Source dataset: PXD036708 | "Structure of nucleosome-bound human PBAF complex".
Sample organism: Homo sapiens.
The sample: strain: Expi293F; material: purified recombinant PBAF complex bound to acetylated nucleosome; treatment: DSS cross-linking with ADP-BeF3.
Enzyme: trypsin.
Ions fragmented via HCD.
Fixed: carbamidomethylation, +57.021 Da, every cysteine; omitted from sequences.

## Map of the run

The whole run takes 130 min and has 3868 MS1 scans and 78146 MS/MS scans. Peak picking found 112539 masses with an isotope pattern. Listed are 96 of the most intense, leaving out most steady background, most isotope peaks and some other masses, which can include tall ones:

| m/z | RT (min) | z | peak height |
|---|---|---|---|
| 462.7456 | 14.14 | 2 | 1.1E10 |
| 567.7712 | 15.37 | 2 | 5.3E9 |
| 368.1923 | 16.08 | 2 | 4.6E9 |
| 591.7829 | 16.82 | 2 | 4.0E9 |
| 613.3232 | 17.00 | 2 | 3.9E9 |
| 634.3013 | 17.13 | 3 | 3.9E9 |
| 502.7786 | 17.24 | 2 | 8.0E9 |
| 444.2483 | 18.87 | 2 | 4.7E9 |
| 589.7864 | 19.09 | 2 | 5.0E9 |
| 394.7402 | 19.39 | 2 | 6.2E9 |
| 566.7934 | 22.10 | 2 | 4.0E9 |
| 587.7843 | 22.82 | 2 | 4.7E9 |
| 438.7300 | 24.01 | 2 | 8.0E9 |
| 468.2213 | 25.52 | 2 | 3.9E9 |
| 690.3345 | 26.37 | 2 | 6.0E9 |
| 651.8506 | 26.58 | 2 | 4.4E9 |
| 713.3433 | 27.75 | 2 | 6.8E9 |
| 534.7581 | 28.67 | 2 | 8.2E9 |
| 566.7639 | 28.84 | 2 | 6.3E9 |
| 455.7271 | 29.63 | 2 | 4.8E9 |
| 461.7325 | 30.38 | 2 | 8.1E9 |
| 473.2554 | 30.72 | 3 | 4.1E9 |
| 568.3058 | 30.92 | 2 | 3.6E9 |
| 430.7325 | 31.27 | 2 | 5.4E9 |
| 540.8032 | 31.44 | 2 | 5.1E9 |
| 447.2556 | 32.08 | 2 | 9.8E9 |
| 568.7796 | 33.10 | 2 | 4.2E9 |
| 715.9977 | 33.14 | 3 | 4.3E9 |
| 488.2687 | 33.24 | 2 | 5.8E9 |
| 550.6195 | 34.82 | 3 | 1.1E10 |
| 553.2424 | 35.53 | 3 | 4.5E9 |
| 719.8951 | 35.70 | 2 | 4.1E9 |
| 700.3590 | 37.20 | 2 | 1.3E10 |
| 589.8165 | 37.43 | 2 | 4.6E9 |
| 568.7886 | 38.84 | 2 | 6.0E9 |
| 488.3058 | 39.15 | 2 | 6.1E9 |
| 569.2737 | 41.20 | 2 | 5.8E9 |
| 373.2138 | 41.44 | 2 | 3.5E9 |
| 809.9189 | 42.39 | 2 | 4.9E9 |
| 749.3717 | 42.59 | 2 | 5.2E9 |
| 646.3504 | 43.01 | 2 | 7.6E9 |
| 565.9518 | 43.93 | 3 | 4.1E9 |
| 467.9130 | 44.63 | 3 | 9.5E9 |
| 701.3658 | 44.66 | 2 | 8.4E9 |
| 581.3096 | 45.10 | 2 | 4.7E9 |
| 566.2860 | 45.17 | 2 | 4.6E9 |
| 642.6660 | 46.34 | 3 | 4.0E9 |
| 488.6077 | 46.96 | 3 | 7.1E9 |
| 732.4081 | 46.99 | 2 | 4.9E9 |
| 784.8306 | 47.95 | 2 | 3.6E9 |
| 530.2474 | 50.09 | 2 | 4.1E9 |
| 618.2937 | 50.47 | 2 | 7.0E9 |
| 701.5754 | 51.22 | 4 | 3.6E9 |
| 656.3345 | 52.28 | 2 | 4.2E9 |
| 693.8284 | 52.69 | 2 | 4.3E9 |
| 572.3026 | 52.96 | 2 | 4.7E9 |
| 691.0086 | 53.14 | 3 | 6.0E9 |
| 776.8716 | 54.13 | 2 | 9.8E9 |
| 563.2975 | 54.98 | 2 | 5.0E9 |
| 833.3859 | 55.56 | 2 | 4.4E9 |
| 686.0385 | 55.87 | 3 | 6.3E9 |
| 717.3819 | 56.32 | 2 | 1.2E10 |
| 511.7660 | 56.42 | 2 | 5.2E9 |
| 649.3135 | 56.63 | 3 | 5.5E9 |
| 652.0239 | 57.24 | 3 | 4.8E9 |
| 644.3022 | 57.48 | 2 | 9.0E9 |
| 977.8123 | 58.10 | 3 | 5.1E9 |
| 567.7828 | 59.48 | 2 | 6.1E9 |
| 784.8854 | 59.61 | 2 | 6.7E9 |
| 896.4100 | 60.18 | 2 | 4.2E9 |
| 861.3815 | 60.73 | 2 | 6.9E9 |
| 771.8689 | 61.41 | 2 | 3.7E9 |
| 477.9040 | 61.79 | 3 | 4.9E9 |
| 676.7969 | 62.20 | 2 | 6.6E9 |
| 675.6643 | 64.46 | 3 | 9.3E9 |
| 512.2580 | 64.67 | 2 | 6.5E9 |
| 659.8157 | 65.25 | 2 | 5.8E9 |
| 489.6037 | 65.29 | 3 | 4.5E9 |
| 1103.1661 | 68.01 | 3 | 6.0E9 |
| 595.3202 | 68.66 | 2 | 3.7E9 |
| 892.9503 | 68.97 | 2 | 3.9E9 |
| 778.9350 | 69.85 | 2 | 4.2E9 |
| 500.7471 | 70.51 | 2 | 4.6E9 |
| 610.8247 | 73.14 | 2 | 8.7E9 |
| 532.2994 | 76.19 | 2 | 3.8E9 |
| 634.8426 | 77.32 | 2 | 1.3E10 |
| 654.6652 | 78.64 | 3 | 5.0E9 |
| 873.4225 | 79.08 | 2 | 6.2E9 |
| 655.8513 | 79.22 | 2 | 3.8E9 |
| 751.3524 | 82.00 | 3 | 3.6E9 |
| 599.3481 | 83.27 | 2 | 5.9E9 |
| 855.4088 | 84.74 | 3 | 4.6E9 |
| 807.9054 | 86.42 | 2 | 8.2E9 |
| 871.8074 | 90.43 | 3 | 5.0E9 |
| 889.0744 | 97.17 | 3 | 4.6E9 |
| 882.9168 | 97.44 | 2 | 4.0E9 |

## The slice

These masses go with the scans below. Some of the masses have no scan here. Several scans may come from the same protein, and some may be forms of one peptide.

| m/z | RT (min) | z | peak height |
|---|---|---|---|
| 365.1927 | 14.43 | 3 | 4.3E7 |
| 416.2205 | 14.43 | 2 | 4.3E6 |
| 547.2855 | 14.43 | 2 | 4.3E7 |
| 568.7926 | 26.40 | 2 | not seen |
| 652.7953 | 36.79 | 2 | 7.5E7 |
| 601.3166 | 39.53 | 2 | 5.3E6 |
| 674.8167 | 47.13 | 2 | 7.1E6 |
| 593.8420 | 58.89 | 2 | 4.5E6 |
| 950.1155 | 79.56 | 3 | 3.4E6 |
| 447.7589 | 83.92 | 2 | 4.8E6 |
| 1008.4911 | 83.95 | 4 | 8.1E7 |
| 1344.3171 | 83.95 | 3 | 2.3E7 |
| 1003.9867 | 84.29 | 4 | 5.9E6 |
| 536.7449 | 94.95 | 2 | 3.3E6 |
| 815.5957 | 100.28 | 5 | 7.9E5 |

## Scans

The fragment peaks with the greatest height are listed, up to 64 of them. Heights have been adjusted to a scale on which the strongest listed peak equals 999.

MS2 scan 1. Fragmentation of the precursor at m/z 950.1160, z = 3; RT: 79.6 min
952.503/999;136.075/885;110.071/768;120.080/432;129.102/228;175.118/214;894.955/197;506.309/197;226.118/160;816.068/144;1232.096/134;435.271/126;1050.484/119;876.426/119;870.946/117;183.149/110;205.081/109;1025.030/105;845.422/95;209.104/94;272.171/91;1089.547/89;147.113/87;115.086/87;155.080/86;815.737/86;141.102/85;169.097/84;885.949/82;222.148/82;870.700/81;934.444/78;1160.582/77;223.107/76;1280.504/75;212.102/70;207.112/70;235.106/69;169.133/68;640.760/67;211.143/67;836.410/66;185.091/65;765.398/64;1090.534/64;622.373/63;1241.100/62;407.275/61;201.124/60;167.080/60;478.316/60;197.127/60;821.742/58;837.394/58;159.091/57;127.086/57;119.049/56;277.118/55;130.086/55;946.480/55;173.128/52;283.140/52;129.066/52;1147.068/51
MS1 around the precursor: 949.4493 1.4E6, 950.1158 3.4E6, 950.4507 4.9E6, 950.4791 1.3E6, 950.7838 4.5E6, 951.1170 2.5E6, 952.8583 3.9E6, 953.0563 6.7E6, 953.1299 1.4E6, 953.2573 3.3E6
Assignment: ALIHAPPQRPQDDYSVLFEDTSYAD, 0.90
Annotation: 110.071 = immonium H | 120.080 = immonium F | 136.075 = immonium Y | 141.102 = int(AP-CO) | 169.097 = int(AP) | 205.081 = y2+ | 207.112 = int(YA-CO) | 209.104 = int(HA) | 226.118 = int(PQ) | 235.106 = int(YA) | 277.118 = int(FE) | 407.275 = a4+ | 435.271 = b4+ | 478.316 = a5+ | 506.309 = b5+ | 836.410 = b15-H2O++ | 845.422 = b15++ | 885.949 = b16-H2O++ | 894.955 = b16++ | 1025.030 = b18++ | 1089.547 = b19++ | 1147.068 = b20++ | 1232.096 = b22-H2O++ | 1241.100 = b22++

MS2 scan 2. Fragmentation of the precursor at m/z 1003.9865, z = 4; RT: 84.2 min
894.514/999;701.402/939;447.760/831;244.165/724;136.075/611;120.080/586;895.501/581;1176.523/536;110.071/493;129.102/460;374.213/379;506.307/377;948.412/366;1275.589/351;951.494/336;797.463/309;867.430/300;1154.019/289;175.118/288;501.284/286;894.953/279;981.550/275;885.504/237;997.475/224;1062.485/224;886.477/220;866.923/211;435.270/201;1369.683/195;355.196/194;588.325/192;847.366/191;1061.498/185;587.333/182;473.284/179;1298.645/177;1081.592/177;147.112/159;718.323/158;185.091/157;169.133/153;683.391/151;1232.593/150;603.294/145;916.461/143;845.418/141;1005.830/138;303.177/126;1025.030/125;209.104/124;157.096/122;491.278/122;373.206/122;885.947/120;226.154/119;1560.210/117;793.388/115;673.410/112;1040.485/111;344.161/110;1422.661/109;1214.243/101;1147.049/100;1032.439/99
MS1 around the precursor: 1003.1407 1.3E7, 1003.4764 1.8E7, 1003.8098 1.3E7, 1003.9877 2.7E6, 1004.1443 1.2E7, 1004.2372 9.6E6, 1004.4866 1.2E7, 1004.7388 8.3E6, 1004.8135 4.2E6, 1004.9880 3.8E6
Against scan 1, the neutral mass is about 1164.59 Da heavier. The peaks in common include scan 1's b4+, b5+, b15++, b16++ and b18++. Moved by the same mass: that scan's y2+ to 1369.683 (y13+ here).
Assignment: ALIHAPPQRPQDDYSVLFEDTSYAD(-h2o)GYSPPLNVAQR, 0.80
Annotation: 110.071 = immonium H | 120.080 = immonium F | 136.075 = immonium Y | 157.096 = int(SP-CO) | 175.118 = y1+ | 185.091 = int(SP) | 209.104 = int(HA) | 303.177 = y2+ | 374.213 = y3+ | 435.270 = b4+ | 447.760 = y8++ | 473.284 = y4+ | 491.278 = y9++ | 506.307 = b5+ | 793.388 = b14-NH3++ | 797.463 = y7+ | 845.418 = b15++ | 885.947 = b16-H2O++ | 894.514 = y8+ | 894.953 = b16++ | 951.494 = b17++ | 981.550 = y9+ | 1025.030 = b18++ | 1040.485 = b28+++ | 1062.485 = y28+++ | 1232.593 = b22-NH3++ | 1298.645 = y12+ | 1369.683 = y13+ | 1560.210 = b28++

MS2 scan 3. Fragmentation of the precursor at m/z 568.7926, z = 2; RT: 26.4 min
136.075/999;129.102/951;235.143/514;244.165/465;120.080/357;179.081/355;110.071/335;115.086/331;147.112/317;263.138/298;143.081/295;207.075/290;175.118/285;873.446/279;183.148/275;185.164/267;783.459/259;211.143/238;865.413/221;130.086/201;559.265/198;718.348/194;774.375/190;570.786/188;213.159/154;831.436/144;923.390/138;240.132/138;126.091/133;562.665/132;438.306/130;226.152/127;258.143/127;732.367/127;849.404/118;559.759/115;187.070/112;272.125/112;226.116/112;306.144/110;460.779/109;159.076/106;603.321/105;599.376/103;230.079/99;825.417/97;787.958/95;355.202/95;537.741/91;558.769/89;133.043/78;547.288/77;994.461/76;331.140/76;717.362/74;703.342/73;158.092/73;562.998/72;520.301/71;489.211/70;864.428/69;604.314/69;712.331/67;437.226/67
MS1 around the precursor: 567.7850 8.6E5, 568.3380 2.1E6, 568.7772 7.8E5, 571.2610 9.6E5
Assignment: (carb)-YVVACKEPK, 0.90
Annotation: 129.102 = y1-H2O+ | 130.086 = y1-NH3+ | 133.043 = immonium C(cam) | 136.075 = immonium Y | 147.112 = y1+ | 179.081 = a1+ | 207.075 = b1+ | 226.152 = y2-H2O+ | 244.165 = y2+ | 306.144 = b2+ | 331.140 = int(VAC) | 489.211 = int(ACKE) | 732.367 = y6+ | 831.436 = y7+

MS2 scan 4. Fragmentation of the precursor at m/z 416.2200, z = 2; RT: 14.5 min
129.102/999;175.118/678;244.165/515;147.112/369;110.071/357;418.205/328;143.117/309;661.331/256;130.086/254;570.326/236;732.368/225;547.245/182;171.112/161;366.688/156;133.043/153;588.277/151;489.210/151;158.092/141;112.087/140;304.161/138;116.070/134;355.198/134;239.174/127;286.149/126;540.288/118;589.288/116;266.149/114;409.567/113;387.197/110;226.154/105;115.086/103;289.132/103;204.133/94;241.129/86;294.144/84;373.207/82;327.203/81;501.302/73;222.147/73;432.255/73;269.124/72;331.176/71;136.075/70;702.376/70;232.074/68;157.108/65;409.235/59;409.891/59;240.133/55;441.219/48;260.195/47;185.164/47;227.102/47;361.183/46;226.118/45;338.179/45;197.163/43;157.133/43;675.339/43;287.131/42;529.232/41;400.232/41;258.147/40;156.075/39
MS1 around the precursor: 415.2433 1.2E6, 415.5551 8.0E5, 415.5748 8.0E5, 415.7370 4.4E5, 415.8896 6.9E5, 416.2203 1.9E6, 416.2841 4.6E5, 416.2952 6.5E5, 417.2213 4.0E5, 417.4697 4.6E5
Against scan 3, this peptide measures about 305.15 Da lighter. Shared peaks include scan 3's y1+, y2+ and y6+.
Assignment: VACKEPK, 0.99
Annotation: 129.102 = y1-H2O+ | 130.086 = y1-NH3+ | 133.043 = immonium C(cam) | 143.117 = a2+ | 147.112 = y1+ | 171.112 = b2+ | 226.154 = y2-H2O+ | 244.165 = y2+ | 355.198 = y3-H2O+ | 366.688 = y6++ | 373.207 = y3+ | 489.210 = int(ACKE) | 501.302 = y4+ | 588.277 = b5+ | 661.331 = y5+ | 732.368 = y6+

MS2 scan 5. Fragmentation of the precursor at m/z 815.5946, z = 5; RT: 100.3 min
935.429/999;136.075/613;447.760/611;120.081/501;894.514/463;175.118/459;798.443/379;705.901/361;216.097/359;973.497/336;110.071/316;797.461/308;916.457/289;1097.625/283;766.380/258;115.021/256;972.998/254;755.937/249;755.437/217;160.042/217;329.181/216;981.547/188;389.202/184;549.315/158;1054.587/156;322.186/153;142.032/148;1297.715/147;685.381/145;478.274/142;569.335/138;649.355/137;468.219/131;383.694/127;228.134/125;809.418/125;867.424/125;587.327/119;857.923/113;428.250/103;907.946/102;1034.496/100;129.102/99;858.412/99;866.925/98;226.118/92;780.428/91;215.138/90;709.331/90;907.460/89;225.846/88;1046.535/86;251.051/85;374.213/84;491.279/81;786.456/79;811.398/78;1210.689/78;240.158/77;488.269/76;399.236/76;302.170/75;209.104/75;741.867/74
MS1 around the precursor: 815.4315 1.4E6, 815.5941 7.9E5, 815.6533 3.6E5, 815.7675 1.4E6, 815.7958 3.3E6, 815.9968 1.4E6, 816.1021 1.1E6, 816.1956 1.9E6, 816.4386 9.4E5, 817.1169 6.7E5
Assignment: (carb)-ALIHAPPQRPQDDYSVLFEDTSYADGYSPPLNVAQR, 0.40
Annotation: 110.071 = immonium H | 120.081 = immonium F | 136.075 = immonium Y | 175.118 = y1+ | 209.104 = int(HA) | 226.118 = int(PQ) | 228.134 = b2+ | 322.186 = int(IHA) | 374.213 = y3+ | 399.236 = y7++ | 447.760 = y8++ | 478.274 = b4+ | 491.279 = y9++ | 549.315 = b5+ | 587.327 = y5+ | 741.867 = b13++ | 780.428 = y7-NH3+ | 797.461 = y7+ | 857.923 = b15-H2O++ | 858.412 = b15-NH3++ | 866.925 = b15++ | 867.424 = b15++ 13C | 894.514 = y8+ | 907.460 = b16-H2O++ | 907.946 = b16-NH3++ | 916.457 = b16++ | 972.998 = b17++ | 973.497 = b17++ 13C | 981.547 = y9+ | 1046.535 = b18++

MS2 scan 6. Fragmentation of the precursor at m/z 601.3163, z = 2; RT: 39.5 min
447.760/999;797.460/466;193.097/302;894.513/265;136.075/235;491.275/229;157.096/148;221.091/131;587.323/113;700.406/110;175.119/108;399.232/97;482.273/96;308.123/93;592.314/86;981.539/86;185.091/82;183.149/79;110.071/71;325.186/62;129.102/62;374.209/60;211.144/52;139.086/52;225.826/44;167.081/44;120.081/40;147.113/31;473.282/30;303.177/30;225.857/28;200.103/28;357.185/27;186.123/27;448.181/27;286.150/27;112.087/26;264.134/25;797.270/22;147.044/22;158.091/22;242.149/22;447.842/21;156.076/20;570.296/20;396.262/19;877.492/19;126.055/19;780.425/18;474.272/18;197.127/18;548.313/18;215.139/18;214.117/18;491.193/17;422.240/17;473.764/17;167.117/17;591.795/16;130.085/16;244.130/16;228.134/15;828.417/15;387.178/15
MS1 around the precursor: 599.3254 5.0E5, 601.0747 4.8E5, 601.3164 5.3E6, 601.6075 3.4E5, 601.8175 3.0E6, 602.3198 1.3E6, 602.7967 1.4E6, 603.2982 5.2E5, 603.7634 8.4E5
Assignment: GYSPPLNVAQR, 0.99
Annotation: 112.087 = immonium R-NH3 | 136.075 = immonium Y | 157.096 = int(SP-CO) | 158.091 = y1-NH3+ | 167.081 = int(SP-H2O) | 175.119 = y1+ | 183.149 = int(PL-CO) | 185.091 = int(SP) | 186.123 = int(NV-CO) | 193.097 = a2+ | 200.103 = int(AQ) | 211.144 = int(PL) | 214.117 = int(NV) | 221.091 = b2+ | 228.134 = int(LN) | 286.150 = y2-NH3+ | 303.177 = y2+ | 308.123 = b3+ | 325.186 = int(PLN) | 357.185 = y3-NH3+ | 374.209 = y3+ | 399.232 = y7++ | 422.240 = int(PPLN) | 447.760 = y8++ | 473.282 = y4+ | 482.273 = y9-H2O++ | 491.275 = y9++ | 570.296 = y5-NH3+ | 587.323 = y5+ | 592.314 = p-H2O++ | 700.406 = y6+ | 797.460 = y7+ | 828.417 = b8+ | 877.492 = y8-NH3+ | 894.513 = y8+ | 981.539 = y9+

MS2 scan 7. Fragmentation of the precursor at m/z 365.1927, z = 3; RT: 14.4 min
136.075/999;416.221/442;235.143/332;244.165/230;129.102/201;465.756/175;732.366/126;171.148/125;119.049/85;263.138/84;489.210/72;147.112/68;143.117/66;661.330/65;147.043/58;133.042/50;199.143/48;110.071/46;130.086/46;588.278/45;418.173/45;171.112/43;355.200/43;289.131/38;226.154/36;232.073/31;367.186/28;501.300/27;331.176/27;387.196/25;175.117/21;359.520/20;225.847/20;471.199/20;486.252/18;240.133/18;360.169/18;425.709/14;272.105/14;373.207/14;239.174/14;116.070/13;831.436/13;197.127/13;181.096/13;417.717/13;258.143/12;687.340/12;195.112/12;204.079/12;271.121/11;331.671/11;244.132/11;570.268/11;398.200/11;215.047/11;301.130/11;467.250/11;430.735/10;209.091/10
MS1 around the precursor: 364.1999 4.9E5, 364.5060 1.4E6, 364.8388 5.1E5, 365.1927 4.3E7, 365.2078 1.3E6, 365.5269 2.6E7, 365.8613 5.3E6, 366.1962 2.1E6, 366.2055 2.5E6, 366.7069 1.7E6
Relative to scan 3, the neutral mass is about 43.01 Da lighter. The peaks in common include that scan's y1+, y2+, y6+ and y7+.
Assignment: YVVACKEPK, 0.99
Annotation: 129.102 = y1-H2O+ | 130.086 = y1-NH3+ | 133.042 = immonium C(cam) | 136.075 = immonium Y | 143.117 = int(VA-CO) | 147.112 = y1+ | 171.112 = int(VA) | 171.148 = int(VV-CO) | 199.143 = int(VV) | 204.079 = int(AC-CO) | 226.154 = y2-H2O+ | 232.073 = int(AC) | 235.143 = a2+ | 240.133 = int(KE-H2O) | 244.165 = y2+ | 258.143 = int(KE) | 263.138 = b2+ | 289.131 = int(CK) | 355.200 = y3-H2O+ | 359.520 = p-NH3+++ | 360.169 = int(ACK) | 373.207 = y3+ | 416.221 = y7++ | 418.173 = int(CKE) | 425.709 = b7++ | 465.756 = y8++ | 489.210 = int(ACKE) | 501.300 = y4+ | 661.330 = y5+ | 732.366 = y6+ | 831.436 = y7+

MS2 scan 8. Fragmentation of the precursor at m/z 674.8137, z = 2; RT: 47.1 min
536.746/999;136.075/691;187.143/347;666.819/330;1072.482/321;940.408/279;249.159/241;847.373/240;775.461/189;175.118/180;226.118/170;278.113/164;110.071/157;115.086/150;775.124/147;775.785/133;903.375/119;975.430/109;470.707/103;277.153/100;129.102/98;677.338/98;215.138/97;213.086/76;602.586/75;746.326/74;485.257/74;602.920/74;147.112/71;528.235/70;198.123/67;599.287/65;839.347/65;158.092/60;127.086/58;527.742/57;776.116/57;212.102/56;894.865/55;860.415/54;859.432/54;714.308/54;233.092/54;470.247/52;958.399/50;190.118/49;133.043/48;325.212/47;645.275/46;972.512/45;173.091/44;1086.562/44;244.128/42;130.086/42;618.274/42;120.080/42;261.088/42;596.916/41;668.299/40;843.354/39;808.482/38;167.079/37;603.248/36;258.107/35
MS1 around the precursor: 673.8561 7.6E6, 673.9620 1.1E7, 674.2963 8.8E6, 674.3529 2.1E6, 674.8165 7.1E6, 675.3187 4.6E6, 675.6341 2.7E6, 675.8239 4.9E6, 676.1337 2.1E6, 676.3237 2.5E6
Assignment: LYPQTTCFYR, 0.90
Annotation: 120.080 = immonium F | 133.043 = immonium C(cam) | 136.075 = immonium Y | 158.092 = y1-NH3+ | 175.118 = y1+ | 198.123 = int(PQ-CO) | 226.118 = int(PQ) | 249.159 = a2+ | 277.153 = b2+ | 527.742 = y8-H2O++ | 528.235 = y8-NH3++ | 536.746 = y8++ | 618.274 = y9++ | 645.275 = y4+ | 746.326 = y5+ | 847.373 = y6+ | 958.399 = y7-NH3+ | 975.430 = y7+ | 1072.482 = y8+

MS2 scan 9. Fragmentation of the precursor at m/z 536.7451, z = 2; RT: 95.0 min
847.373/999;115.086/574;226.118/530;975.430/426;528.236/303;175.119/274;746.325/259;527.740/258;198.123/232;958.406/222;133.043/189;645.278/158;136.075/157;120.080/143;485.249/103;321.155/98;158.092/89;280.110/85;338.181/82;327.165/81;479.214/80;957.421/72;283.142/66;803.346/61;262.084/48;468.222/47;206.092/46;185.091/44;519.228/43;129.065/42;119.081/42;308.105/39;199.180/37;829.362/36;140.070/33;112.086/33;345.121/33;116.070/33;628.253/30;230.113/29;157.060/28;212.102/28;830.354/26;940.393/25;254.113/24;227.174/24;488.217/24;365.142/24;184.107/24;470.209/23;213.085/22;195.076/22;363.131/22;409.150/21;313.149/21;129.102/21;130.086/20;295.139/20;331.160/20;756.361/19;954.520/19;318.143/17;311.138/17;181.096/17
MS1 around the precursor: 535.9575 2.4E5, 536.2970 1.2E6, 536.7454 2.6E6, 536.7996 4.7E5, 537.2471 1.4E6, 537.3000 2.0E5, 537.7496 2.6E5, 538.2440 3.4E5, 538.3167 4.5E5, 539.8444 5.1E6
Against scan 8, this peptide measures about 276.14 Da lighter. Shared peaks include that scan's y1+, y4+, y5+, y6+ and y7+.
Assignment: PQTTCFYR, 0.99
Annotation: 112.086 = immonium R-NH3 | 120.080 = immonium F | 133.043 = immonium C(cam) | 136.075 = immonium Y | 158.092 = y1-NH3+ | 175.119 = y1+ | 198.123 = a2+ | 212.102 = int(QT-H2O) | 226.118 = b2+ | 230.113 = int(QT) | 262.084 = int(TC) | 280.110 = int(CF-CO) | 283.142 = int(FY-CO) | 308.105 = int(CF) | 311.138 = int(FY) | 313.149 = int(QTT-H2O) | 321.155 = y2-NH3+ | 327.165 = b3+ | 331.160 = int(QTT) | 338.181 = y2+ | 345.121 = int(TTC-H2O) | 363.131 = int(TTC) | 409.150 = int(TCF) | 468.222 = y3-NH3+ | 479.214 = y7-H2O++ | 485.249 = y3+ | 488.217 = y7++ | 527.740 = p-H2O++ | 528.236 = p-NH3++ | 628.253 = y4-NH3+ | 645.278 = y4+ | 746.325 = y5+ | 829.362 = y6-H2O+ | 830.354 = y6-NH3+ | 847.373 = y6+ | 957.421 = y7-H2O+ | 958.406 = y7-NH3+ | 975.430 = y7+

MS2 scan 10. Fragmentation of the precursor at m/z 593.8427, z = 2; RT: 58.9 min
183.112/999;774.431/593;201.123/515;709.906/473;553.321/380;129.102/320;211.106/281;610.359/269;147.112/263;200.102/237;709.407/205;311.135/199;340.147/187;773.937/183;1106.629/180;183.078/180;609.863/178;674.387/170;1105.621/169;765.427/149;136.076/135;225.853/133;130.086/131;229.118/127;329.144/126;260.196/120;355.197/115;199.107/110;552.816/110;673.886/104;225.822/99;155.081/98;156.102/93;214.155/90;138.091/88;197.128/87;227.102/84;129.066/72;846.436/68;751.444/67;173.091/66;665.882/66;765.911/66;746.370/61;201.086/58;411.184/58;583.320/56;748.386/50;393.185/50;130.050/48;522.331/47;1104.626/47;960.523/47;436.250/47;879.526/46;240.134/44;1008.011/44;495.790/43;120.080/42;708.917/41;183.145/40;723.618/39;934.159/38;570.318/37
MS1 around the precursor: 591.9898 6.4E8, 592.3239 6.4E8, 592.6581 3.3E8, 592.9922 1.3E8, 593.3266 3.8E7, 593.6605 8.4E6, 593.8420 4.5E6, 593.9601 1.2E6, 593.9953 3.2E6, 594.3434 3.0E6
Assignment: unidentified

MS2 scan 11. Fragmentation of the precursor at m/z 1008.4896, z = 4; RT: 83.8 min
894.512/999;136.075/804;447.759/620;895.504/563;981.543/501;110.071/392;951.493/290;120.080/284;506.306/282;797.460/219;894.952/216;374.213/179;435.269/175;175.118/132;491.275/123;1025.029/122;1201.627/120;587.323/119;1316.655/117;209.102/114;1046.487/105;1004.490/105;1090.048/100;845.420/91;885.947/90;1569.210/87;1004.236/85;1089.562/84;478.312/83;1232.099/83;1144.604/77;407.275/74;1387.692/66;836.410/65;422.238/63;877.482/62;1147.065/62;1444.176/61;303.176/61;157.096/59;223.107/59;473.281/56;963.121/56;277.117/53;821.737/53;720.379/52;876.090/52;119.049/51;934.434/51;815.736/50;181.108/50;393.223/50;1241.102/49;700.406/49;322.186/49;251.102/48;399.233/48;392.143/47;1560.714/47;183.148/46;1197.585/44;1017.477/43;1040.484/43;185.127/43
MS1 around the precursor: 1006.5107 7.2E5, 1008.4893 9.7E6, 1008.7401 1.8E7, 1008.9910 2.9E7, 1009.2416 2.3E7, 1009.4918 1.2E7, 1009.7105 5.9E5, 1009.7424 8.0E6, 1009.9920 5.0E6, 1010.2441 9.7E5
Compared with scan 1, this peptide measures about 1182.60 Da heavier. Shared peaks include scan 1's b4+, b5+, b15++, b16++, b18++, b20++ and b22++. Moved by the same mass: that scan's y2+ to 1387.692 (y13+ here).
Assignment: ALIHAPPQRPQDDYSVLFEDTSYADGYSPPLNVAQR, 0.99
Annotation: 110.071 = immonium H | 120.080 = immonium F | 136.075 = immonium Y | 175.118 = y1+ | 181.108 = int(HA-CO) | 185.127 = b2+ | 209.102 = int(HA) | 223.107 = int(YS-CO) | 251.102 = int(YS) | 277.117 = int(FE) | 303.176 = y2+ | 322.186 = int(IHA) | 374.213 = y3+ | 392.143 = int(FED) | 399.233 = y7++ | 407.275 = a4+ | 422.238 = int(PPLN) | 435.269 = b4+ | 447.759 = y8++ | 473.281 = y4+ | 478.312 = a5+ | 491.275 = y9++ | 506.306 = b5+ | 587.323 = y5+ | 700.406 = b7+ | 797.460 = y7+ | 836.410 = b15-H2O++ | 845.420 = b15++ | 877.482 = y8-NH3+ | 885.947 = b16-H2O++ | 894.512 = y8+ | 894.952 = b16++ | 951.493 = b17++ | 963.121 = b26+++ | 981.543 = y9+ | 1004.236 = p-NH3++++ | 1004.490 = p-NH3++++ 13C | 1017.477 = b27+++ | 1025.029 = b18++ | 1046.487 = b28+++ | 1144.604 = y10+ | 1147.065 = b20++ | 1197.585 = b21++ | 1201.627 = y11+ | 1232.099 = b22-H2O++ | 1241.102 = b22++ | 1316.655 = y12+ | 1387.692 = y13+ | 1444.176 = b26++ | 1560.714 = b28-NH3++ | 1569.210 = b28++

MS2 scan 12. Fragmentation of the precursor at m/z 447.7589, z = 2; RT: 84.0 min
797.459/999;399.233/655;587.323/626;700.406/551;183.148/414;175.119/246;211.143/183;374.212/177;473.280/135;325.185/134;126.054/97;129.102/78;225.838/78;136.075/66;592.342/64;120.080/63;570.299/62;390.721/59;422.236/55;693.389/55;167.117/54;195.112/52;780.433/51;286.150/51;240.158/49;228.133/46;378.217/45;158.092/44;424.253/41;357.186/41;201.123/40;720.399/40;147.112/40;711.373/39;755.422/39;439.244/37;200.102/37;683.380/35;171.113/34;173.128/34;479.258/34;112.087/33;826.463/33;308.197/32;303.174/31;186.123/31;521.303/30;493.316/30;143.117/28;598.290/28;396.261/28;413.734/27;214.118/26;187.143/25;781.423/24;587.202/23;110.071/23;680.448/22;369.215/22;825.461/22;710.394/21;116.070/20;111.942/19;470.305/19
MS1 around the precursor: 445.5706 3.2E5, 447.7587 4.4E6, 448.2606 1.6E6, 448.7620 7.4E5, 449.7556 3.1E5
Compared with scan 6, the neutral mass is about 307.11 Da lighter. Shared peaks include scan 6's y1+, y2+, y3+, y4+, y5+, y6+, y7+ and y7++. Shifted by that mass: that scan's b8+ to 521.303 (b5+ here).
Assignment: PPLNVAQR, 0.99
Annotation: 112.087 = immonium R-NH3 | 143.117 = int(VA-CO) | 158.092 = y1-NH3+ | 167.117 = a2+ | 171.113 = int(VA) | 175.119 = y1+ | 183.148 = int(PL-CO) | 186.123 = int(NV-CO) | 195.112 = b2+ | 200.102 = int(AQ) | 211.143 = int(PL) | 214.118 = int(NV) | 228.133 = int(LN) | 286.150 = y2-NH3+ | 303.174 = y2+ | 308.197 = b3+ | 325.185 = int(PLN) | 357.186 = y3-NH3+ | 374.212 = y3+ | 390.721 = y7-NH3++ | 399.233 = y7++ | 422.236 = b4+ | 424.253 = int(PLNV) | 439.244 = p-NH3++ | 473.280 = y4+ | 521.303 = b5+ | 570.299 = y5-NH3+ | 587.323 = y5+ | 592.342 = b6+ | 683.380 = y6-NH3+ | 700.406 = y6+ | 720.399 = b7+ | 780.433 = y7-NH3+ | 797.459 = y7+

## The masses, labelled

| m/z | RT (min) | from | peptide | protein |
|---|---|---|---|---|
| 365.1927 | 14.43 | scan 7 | YVVACKEPK | SGF29 |
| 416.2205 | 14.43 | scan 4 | VACKEPK | SGF29 |
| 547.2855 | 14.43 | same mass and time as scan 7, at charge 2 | YVVACKEPK | SGF29 |
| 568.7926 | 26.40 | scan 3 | (carb)-YVVACKEPK | SGF29 |
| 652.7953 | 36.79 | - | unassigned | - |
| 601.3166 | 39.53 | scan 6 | GYSPPLNVAQR | SGF29 |
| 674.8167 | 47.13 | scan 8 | LYPQTTCFYR | SGF29 |
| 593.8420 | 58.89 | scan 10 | unassigned | - |
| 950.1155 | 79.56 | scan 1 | ALIHAPPQRPQDDYSVLFEDTSYAD | SGF29 |
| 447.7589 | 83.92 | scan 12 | PPLNVAQR | SGF29 |
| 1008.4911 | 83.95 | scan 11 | ALIHAPPQRPQDDYSVLFEDTSYADGYSPPLNVAQR | SGF29 |
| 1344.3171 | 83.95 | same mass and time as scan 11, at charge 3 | ALIHAPPQRPQDDYSVLFEDTSYADGYSPPLNVAQR | SGF29 |
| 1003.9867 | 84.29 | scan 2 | ALIHAPPQRPQDDYSVLFEDTSYAD(-h2o)GYSPPLNVAQR (uncertain) | SGF29, if the peptide is right |
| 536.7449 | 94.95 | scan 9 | PQTTCFYR | SGF29 |
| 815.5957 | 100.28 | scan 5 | (carb)-ALIHAPPQRPQDDYSVLFEDTSYADGYSPPLNVAQR (only a guess) | SGF29, if the peptide is right |

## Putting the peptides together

- Scans 1, 3, 4, 6, 7, 8, 9, 11 and 12: 8 peptides of SAGA-associated factor 29 (SGF29, Q96ES7). These scans cover residues 237-291 of its 293 residues. Scans 2 and 5 may belong here too.